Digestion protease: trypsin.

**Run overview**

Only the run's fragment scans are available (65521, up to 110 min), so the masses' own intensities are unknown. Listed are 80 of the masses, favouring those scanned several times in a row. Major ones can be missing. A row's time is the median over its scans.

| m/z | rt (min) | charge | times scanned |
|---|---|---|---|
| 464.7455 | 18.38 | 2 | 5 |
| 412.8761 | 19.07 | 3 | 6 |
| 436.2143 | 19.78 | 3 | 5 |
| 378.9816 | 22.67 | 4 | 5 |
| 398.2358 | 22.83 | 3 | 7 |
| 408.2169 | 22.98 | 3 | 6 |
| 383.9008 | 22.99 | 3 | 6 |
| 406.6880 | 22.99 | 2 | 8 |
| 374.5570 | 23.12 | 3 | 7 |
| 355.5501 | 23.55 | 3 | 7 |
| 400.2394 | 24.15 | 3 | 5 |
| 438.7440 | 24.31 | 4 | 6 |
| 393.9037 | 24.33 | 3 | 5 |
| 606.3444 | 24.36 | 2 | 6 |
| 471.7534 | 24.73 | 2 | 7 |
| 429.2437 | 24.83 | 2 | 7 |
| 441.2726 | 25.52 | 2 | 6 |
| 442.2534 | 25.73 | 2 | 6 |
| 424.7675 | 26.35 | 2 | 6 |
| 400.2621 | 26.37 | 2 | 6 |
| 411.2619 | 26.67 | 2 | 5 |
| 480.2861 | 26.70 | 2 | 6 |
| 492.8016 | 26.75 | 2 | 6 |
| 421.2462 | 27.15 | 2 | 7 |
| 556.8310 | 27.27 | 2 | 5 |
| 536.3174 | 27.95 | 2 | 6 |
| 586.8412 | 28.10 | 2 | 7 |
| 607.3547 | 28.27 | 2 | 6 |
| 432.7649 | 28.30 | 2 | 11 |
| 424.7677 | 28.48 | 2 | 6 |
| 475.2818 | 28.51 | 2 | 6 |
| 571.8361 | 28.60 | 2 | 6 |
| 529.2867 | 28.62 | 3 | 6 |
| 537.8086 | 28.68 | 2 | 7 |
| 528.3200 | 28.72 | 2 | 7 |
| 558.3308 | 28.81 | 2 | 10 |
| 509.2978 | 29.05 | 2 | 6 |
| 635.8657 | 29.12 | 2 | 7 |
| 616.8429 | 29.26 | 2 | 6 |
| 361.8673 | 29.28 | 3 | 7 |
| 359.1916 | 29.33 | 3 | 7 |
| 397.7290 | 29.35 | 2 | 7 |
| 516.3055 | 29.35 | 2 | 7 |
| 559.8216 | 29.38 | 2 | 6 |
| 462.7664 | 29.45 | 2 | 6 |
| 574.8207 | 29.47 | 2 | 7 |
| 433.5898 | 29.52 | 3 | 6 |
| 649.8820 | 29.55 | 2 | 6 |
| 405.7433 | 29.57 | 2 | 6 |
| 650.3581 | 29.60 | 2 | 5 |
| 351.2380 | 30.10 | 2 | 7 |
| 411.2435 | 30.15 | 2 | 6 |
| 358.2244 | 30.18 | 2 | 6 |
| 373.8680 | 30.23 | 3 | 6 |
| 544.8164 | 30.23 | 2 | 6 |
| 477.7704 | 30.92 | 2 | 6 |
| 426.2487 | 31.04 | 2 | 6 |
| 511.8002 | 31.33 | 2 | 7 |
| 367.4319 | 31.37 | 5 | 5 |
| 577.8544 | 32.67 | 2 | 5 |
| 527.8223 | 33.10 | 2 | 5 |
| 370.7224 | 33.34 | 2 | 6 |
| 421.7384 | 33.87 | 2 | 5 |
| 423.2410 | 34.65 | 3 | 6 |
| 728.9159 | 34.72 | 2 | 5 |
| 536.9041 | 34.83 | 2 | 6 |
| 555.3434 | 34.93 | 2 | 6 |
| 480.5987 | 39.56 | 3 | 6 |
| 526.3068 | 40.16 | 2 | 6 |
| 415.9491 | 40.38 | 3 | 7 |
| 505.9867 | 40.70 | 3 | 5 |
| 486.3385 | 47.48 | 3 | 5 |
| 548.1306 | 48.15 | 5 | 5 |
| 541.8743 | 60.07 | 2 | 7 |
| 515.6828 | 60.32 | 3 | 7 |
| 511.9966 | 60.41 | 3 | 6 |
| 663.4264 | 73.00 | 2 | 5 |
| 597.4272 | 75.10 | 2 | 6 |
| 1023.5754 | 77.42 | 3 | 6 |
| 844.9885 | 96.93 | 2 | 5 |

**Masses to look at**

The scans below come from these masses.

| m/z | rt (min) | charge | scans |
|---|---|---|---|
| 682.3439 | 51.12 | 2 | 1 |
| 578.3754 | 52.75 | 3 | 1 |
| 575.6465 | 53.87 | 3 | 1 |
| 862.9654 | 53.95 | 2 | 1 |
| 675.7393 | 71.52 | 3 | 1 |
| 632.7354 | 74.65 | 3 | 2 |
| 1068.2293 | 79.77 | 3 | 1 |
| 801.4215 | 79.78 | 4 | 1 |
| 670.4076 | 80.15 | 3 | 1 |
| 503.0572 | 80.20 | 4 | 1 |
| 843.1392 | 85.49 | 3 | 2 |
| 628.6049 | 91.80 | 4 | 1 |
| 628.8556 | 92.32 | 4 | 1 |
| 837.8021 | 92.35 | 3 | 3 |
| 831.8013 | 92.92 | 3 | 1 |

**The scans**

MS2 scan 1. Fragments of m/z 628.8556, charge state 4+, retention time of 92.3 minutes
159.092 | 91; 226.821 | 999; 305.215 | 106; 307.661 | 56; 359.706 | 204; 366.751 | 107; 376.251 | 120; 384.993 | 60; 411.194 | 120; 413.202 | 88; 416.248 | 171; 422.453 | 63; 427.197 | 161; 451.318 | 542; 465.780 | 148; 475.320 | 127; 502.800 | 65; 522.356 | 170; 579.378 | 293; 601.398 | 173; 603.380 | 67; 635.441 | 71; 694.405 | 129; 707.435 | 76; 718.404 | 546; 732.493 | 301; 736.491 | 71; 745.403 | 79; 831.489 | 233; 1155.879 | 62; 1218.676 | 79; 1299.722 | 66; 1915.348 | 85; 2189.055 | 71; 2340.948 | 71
Top candidate: [TMTpro]-AVQDLVASLMTSPSIN[Deamidated]GAK[TMTpro] via the M+1 peak, probability 90%
Fragment annotation:
451.32	y1
522.36	y2
579.38	y3
694.41	y4
376.25	b1
475.32	b2
603.38	b3
718.40	b4
831.49	b5
413.20	internal PSIN[Deamidated]
305.22	whole tag

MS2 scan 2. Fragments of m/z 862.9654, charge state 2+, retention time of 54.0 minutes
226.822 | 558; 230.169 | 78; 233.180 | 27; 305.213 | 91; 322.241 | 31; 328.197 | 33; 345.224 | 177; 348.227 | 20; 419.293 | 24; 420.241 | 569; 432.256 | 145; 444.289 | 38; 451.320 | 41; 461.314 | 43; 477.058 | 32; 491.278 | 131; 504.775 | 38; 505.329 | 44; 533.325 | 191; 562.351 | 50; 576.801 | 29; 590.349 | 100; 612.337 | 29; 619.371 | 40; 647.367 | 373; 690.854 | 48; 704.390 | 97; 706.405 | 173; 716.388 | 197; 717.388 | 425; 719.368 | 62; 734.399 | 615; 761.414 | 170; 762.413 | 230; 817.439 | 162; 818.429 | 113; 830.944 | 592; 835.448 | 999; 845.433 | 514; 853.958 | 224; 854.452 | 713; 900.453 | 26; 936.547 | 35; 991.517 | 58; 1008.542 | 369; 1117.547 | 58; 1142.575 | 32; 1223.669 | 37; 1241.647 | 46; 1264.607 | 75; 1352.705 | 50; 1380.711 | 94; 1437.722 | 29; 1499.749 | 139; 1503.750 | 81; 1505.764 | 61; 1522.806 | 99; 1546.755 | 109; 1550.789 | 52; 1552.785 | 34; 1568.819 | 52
Top candidate: [TMTpro]-RFGVEDGSVEGLR, probability 99%
Fragment annotation:
345.22	y3
717.39	y7
1117.55	y11
1264.61	y12
461.31	b1
1008.54	b6
504.78	b6 2+
576.80	b8 2+
1380.71	b10
690.85	b10 2+
1437.72	b11
719.37	b11 2+
328.20	y3-NH3
991.52	b6-NH3
1352.71	a10
853.96	precursor-H2O 2+
854.45	precursor-NH3 2+
305.21	whole tag

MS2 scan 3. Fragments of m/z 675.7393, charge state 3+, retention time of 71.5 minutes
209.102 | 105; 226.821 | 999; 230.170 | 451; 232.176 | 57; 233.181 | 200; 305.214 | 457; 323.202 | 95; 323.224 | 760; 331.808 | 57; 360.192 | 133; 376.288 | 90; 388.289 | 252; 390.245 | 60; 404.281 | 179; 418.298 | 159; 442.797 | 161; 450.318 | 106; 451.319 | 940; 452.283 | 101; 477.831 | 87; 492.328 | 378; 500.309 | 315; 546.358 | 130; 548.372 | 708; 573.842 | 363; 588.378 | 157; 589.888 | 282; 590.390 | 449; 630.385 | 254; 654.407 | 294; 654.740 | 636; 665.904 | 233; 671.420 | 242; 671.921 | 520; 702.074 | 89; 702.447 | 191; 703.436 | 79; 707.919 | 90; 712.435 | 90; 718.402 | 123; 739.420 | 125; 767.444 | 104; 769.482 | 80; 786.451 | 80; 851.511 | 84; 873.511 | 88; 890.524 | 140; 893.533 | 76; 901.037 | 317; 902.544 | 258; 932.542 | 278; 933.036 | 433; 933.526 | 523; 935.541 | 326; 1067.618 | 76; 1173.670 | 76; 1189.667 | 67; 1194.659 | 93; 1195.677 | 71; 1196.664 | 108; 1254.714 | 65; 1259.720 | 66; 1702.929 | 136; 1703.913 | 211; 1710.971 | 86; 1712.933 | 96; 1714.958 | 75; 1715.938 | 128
Top candidate: [TMTpro]-FK[TMTpro]DFIAM[Oxidation]PK[TMTpro], probability 99%
Fragment annotation:
451.32	y1
548.37	y2
452.28	b1
442.80	b2 2+
500.31	b3 2+
573.84	b4 2+
630.39	b5 2+
665.90	b6 2+
739.42	b7 2+
702.45	y4-CH4SO
654.41	precursor-CH4SO 3+
305.21	whole tag
654.74	precursor-CH4SO 3+ iso1

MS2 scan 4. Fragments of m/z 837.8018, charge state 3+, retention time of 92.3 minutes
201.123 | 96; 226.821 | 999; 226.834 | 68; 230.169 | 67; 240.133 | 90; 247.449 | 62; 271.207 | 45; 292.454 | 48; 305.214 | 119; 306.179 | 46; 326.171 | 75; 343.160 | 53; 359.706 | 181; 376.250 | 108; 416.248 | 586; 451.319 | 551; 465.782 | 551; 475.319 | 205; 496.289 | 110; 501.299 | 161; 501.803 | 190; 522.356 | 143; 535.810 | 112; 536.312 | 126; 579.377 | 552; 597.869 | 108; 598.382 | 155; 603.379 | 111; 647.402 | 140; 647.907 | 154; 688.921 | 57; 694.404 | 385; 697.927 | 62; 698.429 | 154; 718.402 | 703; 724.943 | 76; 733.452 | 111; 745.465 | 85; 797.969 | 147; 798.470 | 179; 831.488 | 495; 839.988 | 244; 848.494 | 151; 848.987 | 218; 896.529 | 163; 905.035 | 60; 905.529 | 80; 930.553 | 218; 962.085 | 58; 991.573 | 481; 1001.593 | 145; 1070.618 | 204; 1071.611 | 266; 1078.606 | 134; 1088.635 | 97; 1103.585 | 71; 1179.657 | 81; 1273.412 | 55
Top candidate: [TMTpro]-AVQDLVASLMTSPSIN[Deamidated]GAK[TMTpro], probability 99%
Fragment annotation:
451.32	y1
522.36	y2
579.38	y3
694.40	y4
991.57	y7
496.29	y7 2+
1078.61	y8
1179.66	y9
376.25	b1
475.32	b2
603.38	b3
718.40	b4
831.49	b5
930.55	b6
1001.59	b7
1070.62	b8-H2O
201.12	internal SL
343.16	internal VQD
305.21	whole tag

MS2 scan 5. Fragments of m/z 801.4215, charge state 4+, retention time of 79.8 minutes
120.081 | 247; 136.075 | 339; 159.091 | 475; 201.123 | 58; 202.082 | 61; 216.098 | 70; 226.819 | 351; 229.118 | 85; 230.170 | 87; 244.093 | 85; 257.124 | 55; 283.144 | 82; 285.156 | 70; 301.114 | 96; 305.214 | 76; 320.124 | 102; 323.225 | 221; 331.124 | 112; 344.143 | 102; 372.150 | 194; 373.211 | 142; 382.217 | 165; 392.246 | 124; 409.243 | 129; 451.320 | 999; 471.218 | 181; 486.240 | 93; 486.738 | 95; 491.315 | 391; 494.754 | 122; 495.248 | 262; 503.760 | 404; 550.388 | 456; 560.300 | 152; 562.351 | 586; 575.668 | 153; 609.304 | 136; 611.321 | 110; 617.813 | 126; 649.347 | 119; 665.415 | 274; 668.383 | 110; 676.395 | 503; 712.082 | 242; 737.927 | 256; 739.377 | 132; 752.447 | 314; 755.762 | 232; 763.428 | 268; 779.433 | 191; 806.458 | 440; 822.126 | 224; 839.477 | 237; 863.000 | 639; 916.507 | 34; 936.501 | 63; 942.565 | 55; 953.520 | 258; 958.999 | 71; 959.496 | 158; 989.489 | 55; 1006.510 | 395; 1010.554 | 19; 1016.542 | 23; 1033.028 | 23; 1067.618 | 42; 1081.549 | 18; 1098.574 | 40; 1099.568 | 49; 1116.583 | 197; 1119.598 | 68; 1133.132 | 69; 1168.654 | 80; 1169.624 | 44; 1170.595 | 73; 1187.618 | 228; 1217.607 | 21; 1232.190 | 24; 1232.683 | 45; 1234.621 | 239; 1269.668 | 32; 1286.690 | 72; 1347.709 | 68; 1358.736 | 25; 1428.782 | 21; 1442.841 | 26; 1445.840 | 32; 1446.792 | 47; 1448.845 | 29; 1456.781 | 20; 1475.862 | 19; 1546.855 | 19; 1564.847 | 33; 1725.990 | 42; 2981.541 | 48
Top candidate: [TMTpro]-SVANSQDIDLVVDANAVAYNSSDVK[TMTpro], probability 99%
Fragment annotation:
451.32	y1
550.39	y2
665.42	y3
752.45	y4
839.48	y5
953.52	y6
1116.58	y7
1187.62	y8
1286.69	y9
392.25	b1
491.32	b2
562.35	b3
676.40	b4
763.43	b5
1006.51	b7
1119.60	b8
1234.62	b9
1347.71	b10
936.50	y6-NH3
1098.57	y7-H2O
1099.57	y7-NH3
1170.60	y8-NH3
1269.67	y9-NH3
989.49	b7-NH3
1217.61	b9-NH3
201.12	internal DI-CO
202.08	internal NS
216.10	internal SQ
229.12	internal DI
244.09	internal QD
257.12	internal ANA
285.16	internal VAN
301.11	internal DAN
331.12	internal SQD
344.14	internal DID
372.15	internal DANA
136.08	imm(Y)
305.21	whole tag

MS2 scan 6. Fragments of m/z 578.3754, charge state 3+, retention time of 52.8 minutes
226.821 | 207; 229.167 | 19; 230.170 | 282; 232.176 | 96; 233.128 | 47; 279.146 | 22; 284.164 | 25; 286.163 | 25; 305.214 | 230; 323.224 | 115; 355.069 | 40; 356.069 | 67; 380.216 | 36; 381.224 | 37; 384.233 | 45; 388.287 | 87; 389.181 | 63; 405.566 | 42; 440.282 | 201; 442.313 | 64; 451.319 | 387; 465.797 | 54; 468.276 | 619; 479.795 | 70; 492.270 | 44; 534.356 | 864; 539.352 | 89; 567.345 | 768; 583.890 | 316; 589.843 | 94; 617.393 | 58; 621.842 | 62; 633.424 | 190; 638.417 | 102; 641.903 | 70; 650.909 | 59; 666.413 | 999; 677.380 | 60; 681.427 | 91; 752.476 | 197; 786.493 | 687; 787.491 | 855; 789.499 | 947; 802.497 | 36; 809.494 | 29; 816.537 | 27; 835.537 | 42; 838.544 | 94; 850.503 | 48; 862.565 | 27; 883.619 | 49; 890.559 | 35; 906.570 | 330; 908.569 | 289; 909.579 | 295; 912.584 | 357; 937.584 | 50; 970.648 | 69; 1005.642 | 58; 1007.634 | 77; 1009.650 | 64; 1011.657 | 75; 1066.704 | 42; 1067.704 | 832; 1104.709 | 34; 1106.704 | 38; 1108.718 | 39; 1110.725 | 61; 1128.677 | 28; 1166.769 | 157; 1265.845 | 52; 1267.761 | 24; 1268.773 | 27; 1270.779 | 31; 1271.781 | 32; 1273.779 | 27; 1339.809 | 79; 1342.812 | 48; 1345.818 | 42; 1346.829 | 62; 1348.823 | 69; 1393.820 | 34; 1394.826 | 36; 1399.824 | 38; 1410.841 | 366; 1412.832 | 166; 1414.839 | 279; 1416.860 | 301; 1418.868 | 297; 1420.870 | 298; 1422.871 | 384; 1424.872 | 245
Top candidate: [TMTpro]-YVVPSK[TMTpro]K[TMTpro], probability 99%
Fragment annotation:
451.32	y1
883.62	y2
442.31	y2 2+
970.65	y3
1067.70	y4
534.36	y4 2+
1166.77	y5
583.89	y5 2+
1265.85	y6
633.42	y6 2+
468.28	b1
567.35	b2
666.41	b3
850.50	b5
641.90	b6 2+
440.28	a1
539.35	a2
638.42	a3
617.39	internal PSK[TMTpro]
305.21	whole tag

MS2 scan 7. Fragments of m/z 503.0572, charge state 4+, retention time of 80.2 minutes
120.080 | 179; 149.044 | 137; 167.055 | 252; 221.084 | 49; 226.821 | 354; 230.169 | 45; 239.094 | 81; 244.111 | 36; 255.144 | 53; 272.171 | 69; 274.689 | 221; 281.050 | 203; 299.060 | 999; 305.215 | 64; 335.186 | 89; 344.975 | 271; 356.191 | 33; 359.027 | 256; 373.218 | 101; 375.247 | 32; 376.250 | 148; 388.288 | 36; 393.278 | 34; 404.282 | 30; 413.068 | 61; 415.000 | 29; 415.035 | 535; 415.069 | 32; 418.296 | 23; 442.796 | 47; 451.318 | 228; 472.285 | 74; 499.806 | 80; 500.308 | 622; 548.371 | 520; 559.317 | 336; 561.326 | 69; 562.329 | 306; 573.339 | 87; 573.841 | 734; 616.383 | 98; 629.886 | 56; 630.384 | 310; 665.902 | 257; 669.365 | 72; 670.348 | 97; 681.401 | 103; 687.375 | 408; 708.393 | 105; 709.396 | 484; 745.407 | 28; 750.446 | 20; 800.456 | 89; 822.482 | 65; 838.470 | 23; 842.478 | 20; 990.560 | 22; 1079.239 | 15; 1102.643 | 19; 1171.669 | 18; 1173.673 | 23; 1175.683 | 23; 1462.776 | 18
Relative to scan 3, the neutral mass is about 16.00 Da lighter. Recurring here: that scan's b2 2+, b3 2+, b4 2+, b5 2+, b6 2+, y1 and y2.
Top candidate: [TMTpro]-FK[TMTpro]DFIAMPK[TMTpro], probability 99%
Fragment annotation:
451.32	y1
548.37	y2
274.69	y2 2+
750.45	y4
442.80	b2 2+
500.31	b3 2+
573.84	b4 2+
630.38	b5 2+
665.90	b6 2+
120.08	imm(F)
305.22	whole tag
Another precursor seems to contribute: [TMTpro]-AWFIQSVTPR/3 at m/z 503.62, with y2 272.17, y3 373.22, y4 472.29, y5 559.32, b2 562.33, y6 687.38, b3 709.40, y7 800.46, b4 822.48

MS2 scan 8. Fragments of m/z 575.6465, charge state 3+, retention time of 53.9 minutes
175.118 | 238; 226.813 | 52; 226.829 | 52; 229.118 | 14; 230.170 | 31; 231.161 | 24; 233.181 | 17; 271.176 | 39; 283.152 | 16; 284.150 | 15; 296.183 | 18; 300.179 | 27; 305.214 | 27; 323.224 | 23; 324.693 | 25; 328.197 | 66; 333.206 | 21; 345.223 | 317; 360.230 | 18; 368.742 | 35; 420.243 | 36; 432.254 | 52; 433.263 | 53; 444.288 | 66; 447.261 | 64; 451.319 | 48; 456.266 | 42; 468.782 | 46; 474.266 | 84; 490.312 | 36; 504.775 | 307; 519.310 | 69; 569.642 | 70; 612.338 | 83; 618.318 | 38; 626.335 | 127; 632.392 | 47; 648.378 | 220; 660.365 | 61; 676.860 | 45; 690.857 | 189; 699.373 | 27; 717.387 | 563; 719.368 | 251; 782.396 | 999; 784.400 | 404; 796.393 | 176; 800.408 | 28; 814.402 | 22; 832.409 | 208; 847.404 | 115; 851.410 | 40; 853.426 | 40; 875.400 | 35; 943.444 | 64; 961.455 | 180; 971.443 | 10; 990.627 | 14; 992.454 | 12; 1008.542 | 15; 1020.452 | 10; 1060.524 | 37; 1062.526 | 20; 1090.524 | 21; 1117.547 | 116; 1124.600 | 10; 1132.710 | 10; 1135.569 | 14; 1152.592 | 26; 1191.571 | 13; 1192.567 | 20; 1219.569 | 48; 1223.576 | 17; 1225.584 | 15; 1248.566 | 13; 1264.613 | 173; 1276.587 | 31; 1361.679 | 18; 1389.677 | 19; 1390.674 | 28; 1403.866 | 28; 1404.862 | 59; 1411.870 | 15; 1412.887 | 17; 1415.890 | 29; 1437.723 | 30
The same neutral mass as scan 2, in a different charge state and at about the same time. Shared peaks include scan 2's b6 2+, b10 2+, b11, b11 2+, y3, y7, y11 and y12.
Top candidate: [TMTpro]-RFGVEDGSVEGLR, probability 99%
Fragment annotation:
175.12	y1
345.22	y3
474.27	y4
660.37	y6
717.39	y7
832.41	y8
961.46	y9
1060.52	y10
1117.55	y11
1264.61	y12
231.16	b1 2+
333.21	b3 2+
447.26	b5 2+
1008.54	b6
504.78	b6 2+
1152.59	b8
626.34	b9 2+
690.86	b10 2+
1437.72	b11
719.37	b11 2+
271.18	y2-NH3
328.20	y3-NH3
699.37	y7-H2O
814.40	y8-H2O
943.44	y9-H2O
296.18	b2-NH3 2+
648.38	b3-NH3
324.69	b3-NH3 2+
1135.57	b8-NH3
1124.60	a8
569.64	precursor-H2O 3+
229.12	internal VE
305.21	whole tag

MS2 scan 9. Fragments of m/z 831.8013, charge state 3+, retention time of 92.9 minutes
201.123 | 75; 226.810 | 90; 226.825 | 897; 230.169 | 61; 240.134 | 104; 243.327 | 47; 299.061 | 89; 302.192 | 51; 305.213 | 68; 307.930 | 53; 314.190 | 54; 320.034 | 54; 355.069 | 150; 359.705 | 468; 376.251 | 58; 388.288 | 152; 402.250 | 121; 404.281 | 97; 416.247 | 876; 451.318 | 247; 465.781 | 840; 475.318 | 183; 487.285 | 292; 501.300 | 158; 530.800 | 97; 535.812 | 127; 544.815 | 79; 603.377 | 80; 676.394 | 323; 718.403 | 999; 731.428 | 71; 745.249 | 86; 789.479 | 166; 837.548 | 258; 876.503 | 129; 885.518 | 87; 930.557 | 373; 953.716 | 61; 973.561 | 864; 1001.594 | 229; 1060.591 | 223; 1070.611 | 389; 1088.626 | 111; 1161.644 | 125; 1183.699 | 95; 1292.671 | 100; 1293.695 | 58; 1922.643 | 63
Against scan 4, this peptide measures about 18.00 Da lighter. Shared peaks include scan 4's b1, b2, b3, b4, b6, b7 and y1. Moved by the same mass, divided by the ion's charge: that scan's y4 to 676.39, y7 to 973.56, y7 2+ to 487.29, y8 to 1060.59, y9 to 1161.64.
Top candidate: [TMTpro]-AVQDLVASLMTSPSIN[Ammonia-loss]GAK[TMTpro], probability 70%
Fragment annotation:
451.32	y1
676.39	y4
789.48	y5
876.50	y6
973.56	y7
487.29	y7 2+
1060.59	y8
530.80	y8 2+
1161.64	y9
1292.67	y10
376.25	b1
475.32	b2
603.38	b3
718.40	b4
930.56	b6
1001.59	b7
1088.63	b8
1070.61	b8-H2O
1183.70	b9-H2O
201.12	internal SL
305.21	whole tag

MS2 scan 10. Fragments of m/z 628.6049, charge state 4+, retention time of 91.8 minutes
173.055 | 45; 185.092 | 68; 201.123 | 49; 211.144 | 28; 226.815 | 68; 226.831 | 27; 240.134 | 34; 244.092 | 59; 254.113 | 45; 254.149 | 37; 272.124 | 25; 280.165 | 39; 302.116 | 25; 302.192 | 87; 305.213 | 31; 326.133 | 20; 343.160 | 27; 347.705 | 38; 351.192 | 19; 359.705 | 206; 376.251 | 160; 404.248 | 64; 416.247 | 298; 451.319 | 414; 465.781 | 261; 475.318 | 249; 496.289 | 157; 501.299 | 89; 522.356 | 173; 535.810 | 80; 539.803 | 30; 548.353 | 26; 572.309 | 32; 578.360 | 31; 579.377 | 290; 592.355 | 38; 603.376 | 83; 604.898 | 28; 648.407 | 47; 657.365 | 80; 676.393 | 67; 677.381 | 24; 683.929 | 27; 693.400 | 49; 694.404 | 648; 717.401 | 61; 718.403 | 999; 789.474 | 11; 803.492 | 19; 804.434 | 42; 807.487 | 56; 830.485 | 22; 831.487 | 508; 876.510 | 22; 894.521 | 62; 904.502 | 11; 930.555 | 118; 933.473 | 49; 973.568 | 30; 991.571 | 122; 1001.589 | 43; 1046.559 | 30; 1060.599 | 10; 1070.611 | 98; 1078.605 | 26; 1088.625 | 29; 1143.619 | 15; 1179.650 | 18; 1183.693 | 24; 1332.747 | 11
The same neutral mass as scan 4, in a different charge state. Recurring here: that scan's y1, y2, y3, y4, y7, y7 2+, y8 and y9.
Top candidate: [TMTpro]-AVQDLVASLMTSPSIN[Deamidated]GAK[TMTpro], probability 99%
Fragment annotation:
451.32	y1
522.36	y2
579.38	y3
694.40	y4
347.71	y4 2+
807.49	y5
404.25	y5 2+
894.52	y6
991.57	y7
496.29	y7 2+
1078.61	y8
539.80	y8 2+
1179.65	y9
376.25	b1
475.32	b2
603.38	b3
718.40	b4
831.49	b5
930.56	b6
1001.59	b7
1088.63	b8
1332.75	b10
676.39	y4-H2O
677.38	y4-NH3
876.51	y6-H2O
973.57	y7-H2O
1060.60	y8-H2O
1070.61	b8-H2O
1183.69	b9-H2O
803.49	a5
173.06	internal N[Deamidated]G
185.09	internal SP
201.12	internal SL
244.09	internal QD
254.11	internal SPS-H2O
272.12	internal SPS
343.16	internal VQD
305.21	whole tag

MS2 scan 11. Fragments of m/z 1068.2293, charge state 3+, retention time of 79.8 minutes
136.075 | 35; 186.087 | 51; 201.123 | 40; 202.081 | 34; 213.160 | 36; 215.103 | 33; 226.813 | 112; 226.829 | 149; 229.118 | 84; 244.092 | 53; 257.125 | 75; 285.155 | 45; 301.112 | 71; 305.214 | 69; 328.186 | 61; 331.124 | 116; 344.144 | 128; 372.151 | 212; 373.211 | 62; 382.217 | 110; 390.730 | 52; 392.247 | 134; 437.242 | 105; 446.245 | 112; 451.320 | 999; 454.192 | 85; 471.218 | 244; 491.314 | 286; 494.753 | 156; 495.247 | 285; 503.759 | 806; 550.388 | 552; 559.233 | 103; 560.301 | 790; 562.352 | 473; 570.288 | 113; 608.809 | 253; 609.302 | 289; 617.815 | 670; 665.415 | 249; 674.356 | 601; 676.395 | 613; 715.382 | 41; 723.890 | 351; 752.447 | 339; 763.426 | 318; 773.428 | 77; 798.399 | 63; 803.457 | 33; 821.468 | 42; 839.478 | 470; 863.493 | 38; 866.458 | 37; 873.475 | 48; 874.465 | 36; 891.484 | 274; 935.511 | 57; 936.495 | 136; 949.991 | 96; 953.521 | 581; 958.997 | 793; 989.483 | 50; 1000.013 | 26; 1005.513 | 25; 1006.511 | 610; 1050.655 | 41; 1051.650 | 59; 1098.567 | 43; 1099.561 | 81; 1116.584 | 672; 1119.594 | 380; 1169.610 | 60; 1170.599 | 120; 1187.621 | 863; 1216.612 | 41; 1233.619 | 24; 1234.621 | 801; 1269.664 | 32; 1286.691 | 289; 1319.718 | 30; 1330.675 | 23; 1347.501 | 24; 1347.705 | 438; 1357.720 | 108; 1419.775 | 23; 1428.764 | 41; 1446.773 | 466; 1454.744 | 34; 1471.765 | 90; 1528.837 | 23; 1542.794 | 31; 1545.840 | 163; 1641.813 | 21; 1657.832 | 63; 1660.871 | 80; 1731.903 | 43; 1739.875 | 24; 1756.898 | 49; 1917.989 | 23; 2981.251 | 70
The same neutral mass as scan 5, in a different charge state and at about the same time. Recurring here: scan 5's y2, y3, y4, y5, y6, y7, y8 and y9.
Top candidate: [TMTpro]-SVANSQDIDLVVDANAVAYNSSDVK[TMTpro], probability 99%
Fragment annotation:
451.32	y1
550.39	y2
665.42	y3
752.45	y4
839.48	y5
953.52	y6
1116.58	y7
1187.62	y8
1286.69	y9
1357.72	y10
1471.77	y11
1542.79	y12
1657.83	y13
1756.90	y14
392.25	b1
491.31	b2
562.35	b3
676.40	b4
763.43	b5
891.48	b6
1006.51	b7
1119.59	b8
1234.62	b9
1347.71	b10
1446.77	b11
1545.84	b12
1660.87	b13
1731.90	b14
821.47	y5-H2O
935.51	y6-H2O
936.50	y6-NH3
1098.57	y7-H2O
1099.56	y7-NH3
1169.61	y8-H2O
1170.60	y8-NH3
1269.66	y9-NH3
1454.74	y11-NH3
1739.88	y14-NH3
873.48	b6-H2O
874.47	b6-NH3
989.48	b7-NH3
1216.61	b9-H2O
1330.68	b10-NH3
1428.76	b11-H2O
863.49	a6
1319.72	a10
186.09	internal AN
201.12	internal DI-CO
202.08	internal NS
213.16	internal LV
215.10	internal VD
229.12	internal DI
244.09	internal QD
257.13	internal ANA
285.16	internal VAN
301.11	internal DAN
328.19	internal DLV
331.12	internal SQD
344.14	internal DID
372.15	internal DANA
136.08	imm(Y)
305.21	whole tag

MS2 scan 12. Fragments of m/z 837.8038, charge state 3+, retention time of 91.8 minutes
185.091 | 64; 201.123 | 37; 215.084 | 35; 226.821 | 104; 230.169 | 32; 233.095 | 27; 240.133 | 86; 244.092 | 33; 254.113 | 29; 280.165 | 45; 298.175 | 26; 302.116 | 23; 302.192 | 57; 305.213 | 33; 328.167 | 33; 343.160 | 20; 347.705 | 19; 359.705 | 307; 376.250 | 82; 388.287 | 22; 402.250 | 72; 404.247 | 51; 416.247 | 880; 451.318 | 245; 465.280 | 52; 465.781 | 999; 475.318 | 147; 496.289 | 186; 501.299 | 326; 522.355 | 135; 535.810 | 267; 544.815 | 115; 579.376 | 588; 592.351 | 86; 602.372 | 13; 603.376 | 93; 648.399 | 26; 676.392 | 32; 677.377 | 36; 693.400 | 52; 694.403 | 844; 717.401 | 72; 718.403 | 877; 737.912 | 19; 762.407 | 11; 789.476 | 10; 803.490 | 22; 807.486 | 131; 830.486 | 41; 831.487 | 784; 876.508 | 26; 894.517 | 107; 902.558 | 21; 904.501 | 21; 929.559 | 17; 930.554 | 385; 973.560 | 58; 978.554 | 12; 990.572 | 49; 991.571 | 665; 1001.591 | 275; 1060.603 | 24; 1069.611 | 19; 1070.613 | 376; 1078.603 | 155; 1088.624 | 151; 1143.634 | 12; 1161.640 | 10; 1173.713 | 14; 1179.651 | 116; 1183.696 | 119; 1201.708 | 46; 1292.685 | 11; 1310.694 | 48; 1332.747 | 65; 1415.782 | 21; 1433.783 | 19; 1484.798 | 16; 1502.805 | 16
Same neutral mass as scan 10, in a different charge state and at about the same time. The peaks in common include that scan's y4 2+, y5, y5 2+, y6, y7, y7 2+, y8 and y9.
Top candidate: [TMTpro]-AVQDLVASLMTSPSIN[Deamidated]GAK[TMTpro], probability 99%
Fragment annotation:
451.32	y1
522.36	y2
579.38	y3
694.40	y4
347.71	y4 2+
807.49	y5
404.25	y5 2+
894.52	y6
991.57	y7
496.29	y7 2+
1078.60	y8
1179.65	y9
1310.69	y10
376.25	b1
475.32	b2
603.38	b3
718.40	b4
831.49	b5
930.55	b6
1001.59	b7
1088.62	b8
1201.71	b9
1332.75	b10
1433.78	b11
676.39	y4-H2O
677.38	y4-NH3
876.51	y6-H2O
973.56	y7-H2O
1161.64	y9-H2O
1292.69	y10-H2O
1070.61	b8-H2O
1183.70	b9-H2O
1415.78	b11-H2O
1502.81	b12-H2O
803.49	a5
902.56	a6
1173.71	a9
185.09	internal SP
201.12	internal SL
215.08	internal MT-H2O
233.10	internal MT
244.09	internal QD
280.17	internal PSI-H2O
298.18	internal PSI
343.16	internal VQD
305.21	whole tag

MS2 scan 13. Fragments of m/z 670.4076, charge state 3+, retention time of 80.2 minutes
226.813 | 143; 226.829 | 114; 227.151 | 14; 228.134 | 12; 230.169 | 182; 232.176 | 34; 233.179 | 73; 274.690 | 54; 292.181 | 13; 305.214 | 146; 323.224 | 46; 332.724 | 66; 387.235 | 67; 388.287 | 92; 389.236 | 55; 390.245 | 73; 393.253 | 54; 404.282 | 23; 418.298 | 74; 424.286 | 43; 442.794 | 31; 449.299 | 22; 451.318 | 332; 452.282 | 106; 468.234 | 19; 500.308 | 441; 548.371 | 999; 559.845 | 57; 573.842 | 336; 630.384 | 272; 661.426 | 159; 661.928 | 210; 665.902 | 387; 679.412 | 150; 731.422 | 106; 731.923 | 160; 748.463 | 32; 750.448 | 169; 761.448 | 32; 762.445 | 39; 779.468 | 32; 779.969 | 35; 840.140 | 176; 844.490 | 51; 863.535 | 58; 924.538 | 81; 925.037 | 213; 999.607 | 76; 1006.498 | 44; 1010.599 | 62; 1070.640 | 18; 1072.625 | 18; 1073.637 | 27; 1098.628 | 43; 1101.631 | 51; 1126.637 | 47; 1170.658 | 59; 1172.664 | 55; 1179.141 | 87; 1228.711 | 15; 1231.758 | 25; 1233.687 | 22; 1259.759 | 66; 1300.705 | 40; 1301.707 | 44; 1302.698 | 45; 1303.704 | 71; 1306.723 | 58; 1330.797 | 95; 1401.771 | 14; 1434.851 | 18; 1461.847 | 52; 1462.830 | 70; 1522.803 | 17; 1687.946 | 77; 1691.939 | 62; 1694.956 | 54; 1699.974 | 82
Same neutral mass as scan 7, at another charge and at about the same time. The peaks in common include that scan's b3 2+, b4 2+, b5 2+, b6 2+, y1, y2, y2 2+ and y4.
Top candidate: [TMTpro]-FK[TMTpro]DFIAMPK[TMTpro], probability 99%
Fragment annotation:
451.32	y1
548.37	y2
274.69	y2 2+
679.41	y3
750.45	y4
863.54	y5
1010.60	y6
779.47	y8 2+
452.28	b1
442.79	b2 2+
999.61	b3
500.31	b3 2+
573.84	b4 2+
1259.76	b5
630.38	b5 2+
1330.80	b6
665.90	b6 2+
1461.85	b7
731.42	b7 2+
424.29	a1
1231.76	a5
305.21	whole tag
731.92	b7 2+ iso1
779.97	y8 2+ iso1

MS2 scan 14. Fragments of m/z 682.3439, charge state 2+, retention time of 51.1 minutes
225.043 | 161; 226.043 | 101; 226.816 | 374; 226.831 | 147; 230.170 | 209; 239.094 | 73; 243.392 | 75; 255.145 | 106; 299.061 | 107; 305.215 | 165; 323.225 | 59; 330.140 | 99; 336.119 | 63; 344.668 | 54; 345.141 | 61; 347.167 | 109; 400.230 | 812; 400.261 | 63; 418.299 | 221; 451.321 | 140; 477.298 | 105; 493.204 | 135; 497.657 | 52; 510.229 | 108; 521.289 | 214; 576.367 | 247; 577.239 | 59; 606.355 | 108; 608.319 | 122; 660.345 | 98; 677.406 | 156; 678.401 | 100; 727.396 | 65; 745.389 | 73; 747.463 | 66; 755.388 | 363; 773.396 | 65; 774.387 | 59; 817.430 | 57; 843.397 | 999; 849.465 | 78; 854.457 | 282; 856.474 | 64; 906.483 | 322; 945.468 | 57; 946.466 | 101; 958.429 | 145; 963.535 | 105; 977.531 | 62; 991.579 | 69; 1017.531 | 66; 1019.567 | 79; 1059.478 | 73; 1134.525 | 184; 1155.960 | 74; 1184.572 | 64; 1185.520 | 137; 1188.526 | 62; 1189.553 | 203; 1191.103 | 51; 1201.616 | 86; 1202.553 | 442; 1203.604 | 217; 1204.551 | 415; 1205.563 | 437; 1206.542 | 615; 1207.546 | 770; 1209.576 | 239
Top candidate: [TMTpro]-TDSFVYGDR, probability 99%
Fragment annotation:
347.17	y3
510.23	y4
843.40	y7
958.43	y8
521.29	b2
608.32	b3
755.39	b4
854.46	b5
1017.53	b6
1189.55	b8
330.14	y3-NH3
493.20	y4-NH3
727.40	a4
336.12	internal YGD
305.22	whole tag

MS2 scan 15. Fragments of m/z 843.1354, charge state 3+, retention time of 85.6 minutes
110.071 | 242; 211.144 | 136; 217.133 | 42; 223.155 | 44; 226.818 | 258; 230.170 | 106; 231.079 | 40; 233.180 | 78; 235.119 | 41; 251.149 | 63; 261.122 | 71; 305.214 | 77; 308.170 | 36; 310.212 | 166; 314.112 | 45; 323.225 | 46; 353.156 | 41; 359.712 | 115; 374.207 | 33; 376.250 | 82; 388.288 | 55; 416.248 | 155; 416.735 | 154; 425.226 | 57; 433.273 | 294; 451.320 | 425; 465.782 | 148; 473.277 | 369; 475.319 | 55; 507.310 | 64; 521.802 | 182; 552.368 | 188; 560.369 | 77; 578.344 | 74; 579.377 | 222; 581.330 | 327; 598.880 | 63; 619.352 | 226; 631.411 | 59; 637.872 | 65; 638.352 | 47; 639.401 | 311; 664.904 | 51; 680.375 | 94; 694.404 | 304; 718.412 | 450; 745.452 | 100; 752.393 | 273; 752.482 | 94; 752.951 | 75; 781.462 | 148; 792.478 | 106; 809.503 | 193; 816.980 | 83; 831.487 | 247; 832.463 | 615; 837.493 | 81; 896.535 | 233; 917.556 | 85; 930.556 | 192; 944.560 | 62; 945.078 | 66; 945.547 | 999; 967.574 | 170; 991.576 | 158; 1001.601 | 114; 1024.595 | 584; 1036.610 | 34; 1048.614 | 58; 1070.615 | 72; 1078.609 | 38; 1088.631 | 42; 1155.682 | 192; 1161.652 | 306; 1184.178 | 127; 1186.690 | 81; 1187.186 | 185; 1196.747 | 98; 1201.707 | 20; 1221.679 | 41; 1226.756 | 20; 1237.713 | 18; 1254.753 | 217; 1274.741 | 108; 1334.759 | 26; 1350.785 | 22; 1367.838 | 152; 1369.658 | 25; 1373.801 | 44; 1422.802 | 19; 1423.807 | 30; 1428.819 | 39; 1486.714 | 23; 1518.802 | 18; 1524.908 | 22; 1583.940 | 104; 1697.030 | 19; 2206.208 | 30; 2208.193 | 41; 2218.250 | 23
Against scan 10, the neutral mass is about 15.99 Da heavier. Recurring here: scan 10's b6, b7, b8, y1, y3, y4, y7 and y8.
Top candidate: [TMTpro]-AVQDLVASLM[Oxidation]TSPSIN[Deamidated]GAK[TMTpro], probability 99%
Fragment annotation:
451.32	y1
579.38	y3
694.40	y4
991.58	y7
1078.61	y8
376.25	b1
475.32	b2
718.41	b4
831.49	b5
930.56	b6
1001.60	b7
1088.63	b8
1201.71	b9
1161.65	y9-H2O
581.33	y9-H2O 2+
1070.62	b8-H2O
1518.80	b12-H2O
305.21	whole tag

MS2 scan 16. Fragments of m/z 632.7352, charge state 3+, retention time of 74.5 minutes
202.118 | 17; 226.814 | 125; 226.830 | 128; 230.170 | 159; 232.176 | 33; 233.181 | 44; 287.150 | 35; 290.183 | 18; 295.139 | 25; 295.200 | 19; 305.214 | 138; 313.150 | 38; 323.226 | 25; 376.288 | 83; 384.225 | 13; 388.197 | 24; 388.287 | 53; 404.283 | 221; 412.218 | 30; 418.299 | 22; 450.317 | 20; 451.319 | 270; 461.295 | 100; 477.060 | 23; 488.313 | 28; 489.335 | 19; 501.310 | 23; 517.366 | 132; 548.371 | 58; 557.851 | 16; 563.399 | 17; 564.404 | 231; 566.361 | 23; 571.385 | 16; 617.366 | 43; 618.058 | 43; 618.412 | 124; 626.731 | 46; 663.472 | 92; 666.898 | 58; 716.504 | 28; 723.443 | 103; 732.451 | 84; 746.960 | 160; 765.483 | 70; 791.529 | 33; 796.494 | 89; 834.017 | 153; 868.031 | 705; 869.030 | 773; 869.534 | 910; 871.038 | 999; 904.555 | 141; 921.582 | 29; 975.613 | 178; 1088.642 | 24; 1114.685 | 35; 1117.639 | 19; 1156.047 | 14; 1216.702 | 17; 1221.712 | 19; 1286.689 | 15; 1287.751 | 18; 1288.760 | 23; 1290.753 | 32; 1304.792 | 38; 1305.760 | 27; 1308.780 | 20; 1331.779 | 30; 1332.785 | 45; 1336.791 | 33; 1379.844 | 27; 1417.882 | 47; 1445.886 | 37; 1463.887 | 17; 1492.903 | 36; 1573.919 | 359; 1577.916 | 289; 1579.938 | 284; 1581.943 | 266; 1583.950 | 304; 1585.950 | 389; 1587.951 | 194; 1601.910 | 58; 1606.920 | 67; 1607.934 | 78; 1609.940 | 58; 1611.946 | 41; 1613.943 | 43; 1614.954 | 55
Top candidate: [TMTpro]-VLTFRPSQVLK[TMTpro], probability 99%
Fragment annotation:
451.32	y1
564.40	y2
663.47	y3
791.53	y4
975.61	y6
488.31	y6 2+
566.36	y7 2+
1492.90	y10
746.96	y10 2+
404.28	b1
517.37	b2
618.41	b3
765.48	b4
921.58	b5
461.30	b5 2+
617.37	b8 2+
1332.79	b9
666.90	b9 2+
1445.89	b10
723.44	b10 2+
1114.69	y7-NH3
557.85	y7-NH3 2+
904.56	b5-NH3
501.31	b6-NH3 2+
1088.64	b7-NH3
1216.70	b8-NH3
376.29	a1
1304.79	a9
1417.88	a10
626.73	precursor-H2O 3+
295.14	internal PSQ-H2O
313.15	internal PSQ
412.22	internal PSQV
305.21	whole tag

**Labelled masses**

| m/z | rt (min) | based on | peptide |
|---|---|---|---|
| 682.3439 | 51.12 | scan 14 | [TMTpro]-TDSFVYGDR |
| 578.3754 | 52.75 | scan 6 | [TMTpro]-YVVPSK[TMTpro]K[TMTpro] |
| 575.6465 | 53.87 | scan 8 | [TMTpro]-RFGVEDGSVEGLR |
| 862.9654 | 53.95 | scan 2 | [TMTpro]-RFGVEDGSVEGLR |
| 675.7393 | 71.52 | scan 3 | [TMTpro]-FK[TMTpro]DFIAM[Oxidation]PK[TMTpro] |
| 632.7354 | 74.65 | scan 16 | [TMTpro]-VLTFRPSQVLK[TMTpro] |
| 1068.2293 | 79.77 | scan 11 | [TMTpro]-SVANSQDIDLVVDANAVAYNSSDVK[TMTpro] |
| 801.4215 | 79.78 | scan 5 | [TMTpro]-SVANSQDIDLVVDANAVAYNSSDVK[TMTpro] |
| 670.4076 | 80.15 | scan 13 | [TMTpro]-FK[TMTpro]DFIAMPK[TMTpro] |
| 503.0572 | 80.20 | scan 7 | [TMTpro]-FK[TMTpro]DFIAMPK[TMTpro] |
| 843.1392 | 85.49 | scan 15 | [TMTpro]-AVQDLVASLM[Oxidation]TSPSIN[Deamidated]GAK[TMTpro] |
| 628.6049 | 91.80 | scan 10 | [TMTpro]-AVQDLVASLMTSPSIN[Deamidated]GAK[TMTpro] |
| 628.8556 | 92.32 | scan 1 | [TMTpro]-AVQDLVASLMTSPSIN[Deamidated]GAK[TMTpro] via the M+1 peak |
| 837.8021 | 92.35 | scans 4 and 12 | [TMTpro]-AVQDLVASLMTSPSIN[Deamidated]GAK[TMTpro] |
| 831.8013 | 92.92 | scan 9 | [TMTpro]-AVQDLVASLMTSPSIN[Ammonia-loss]GAK[TMTpro] (uncertain) |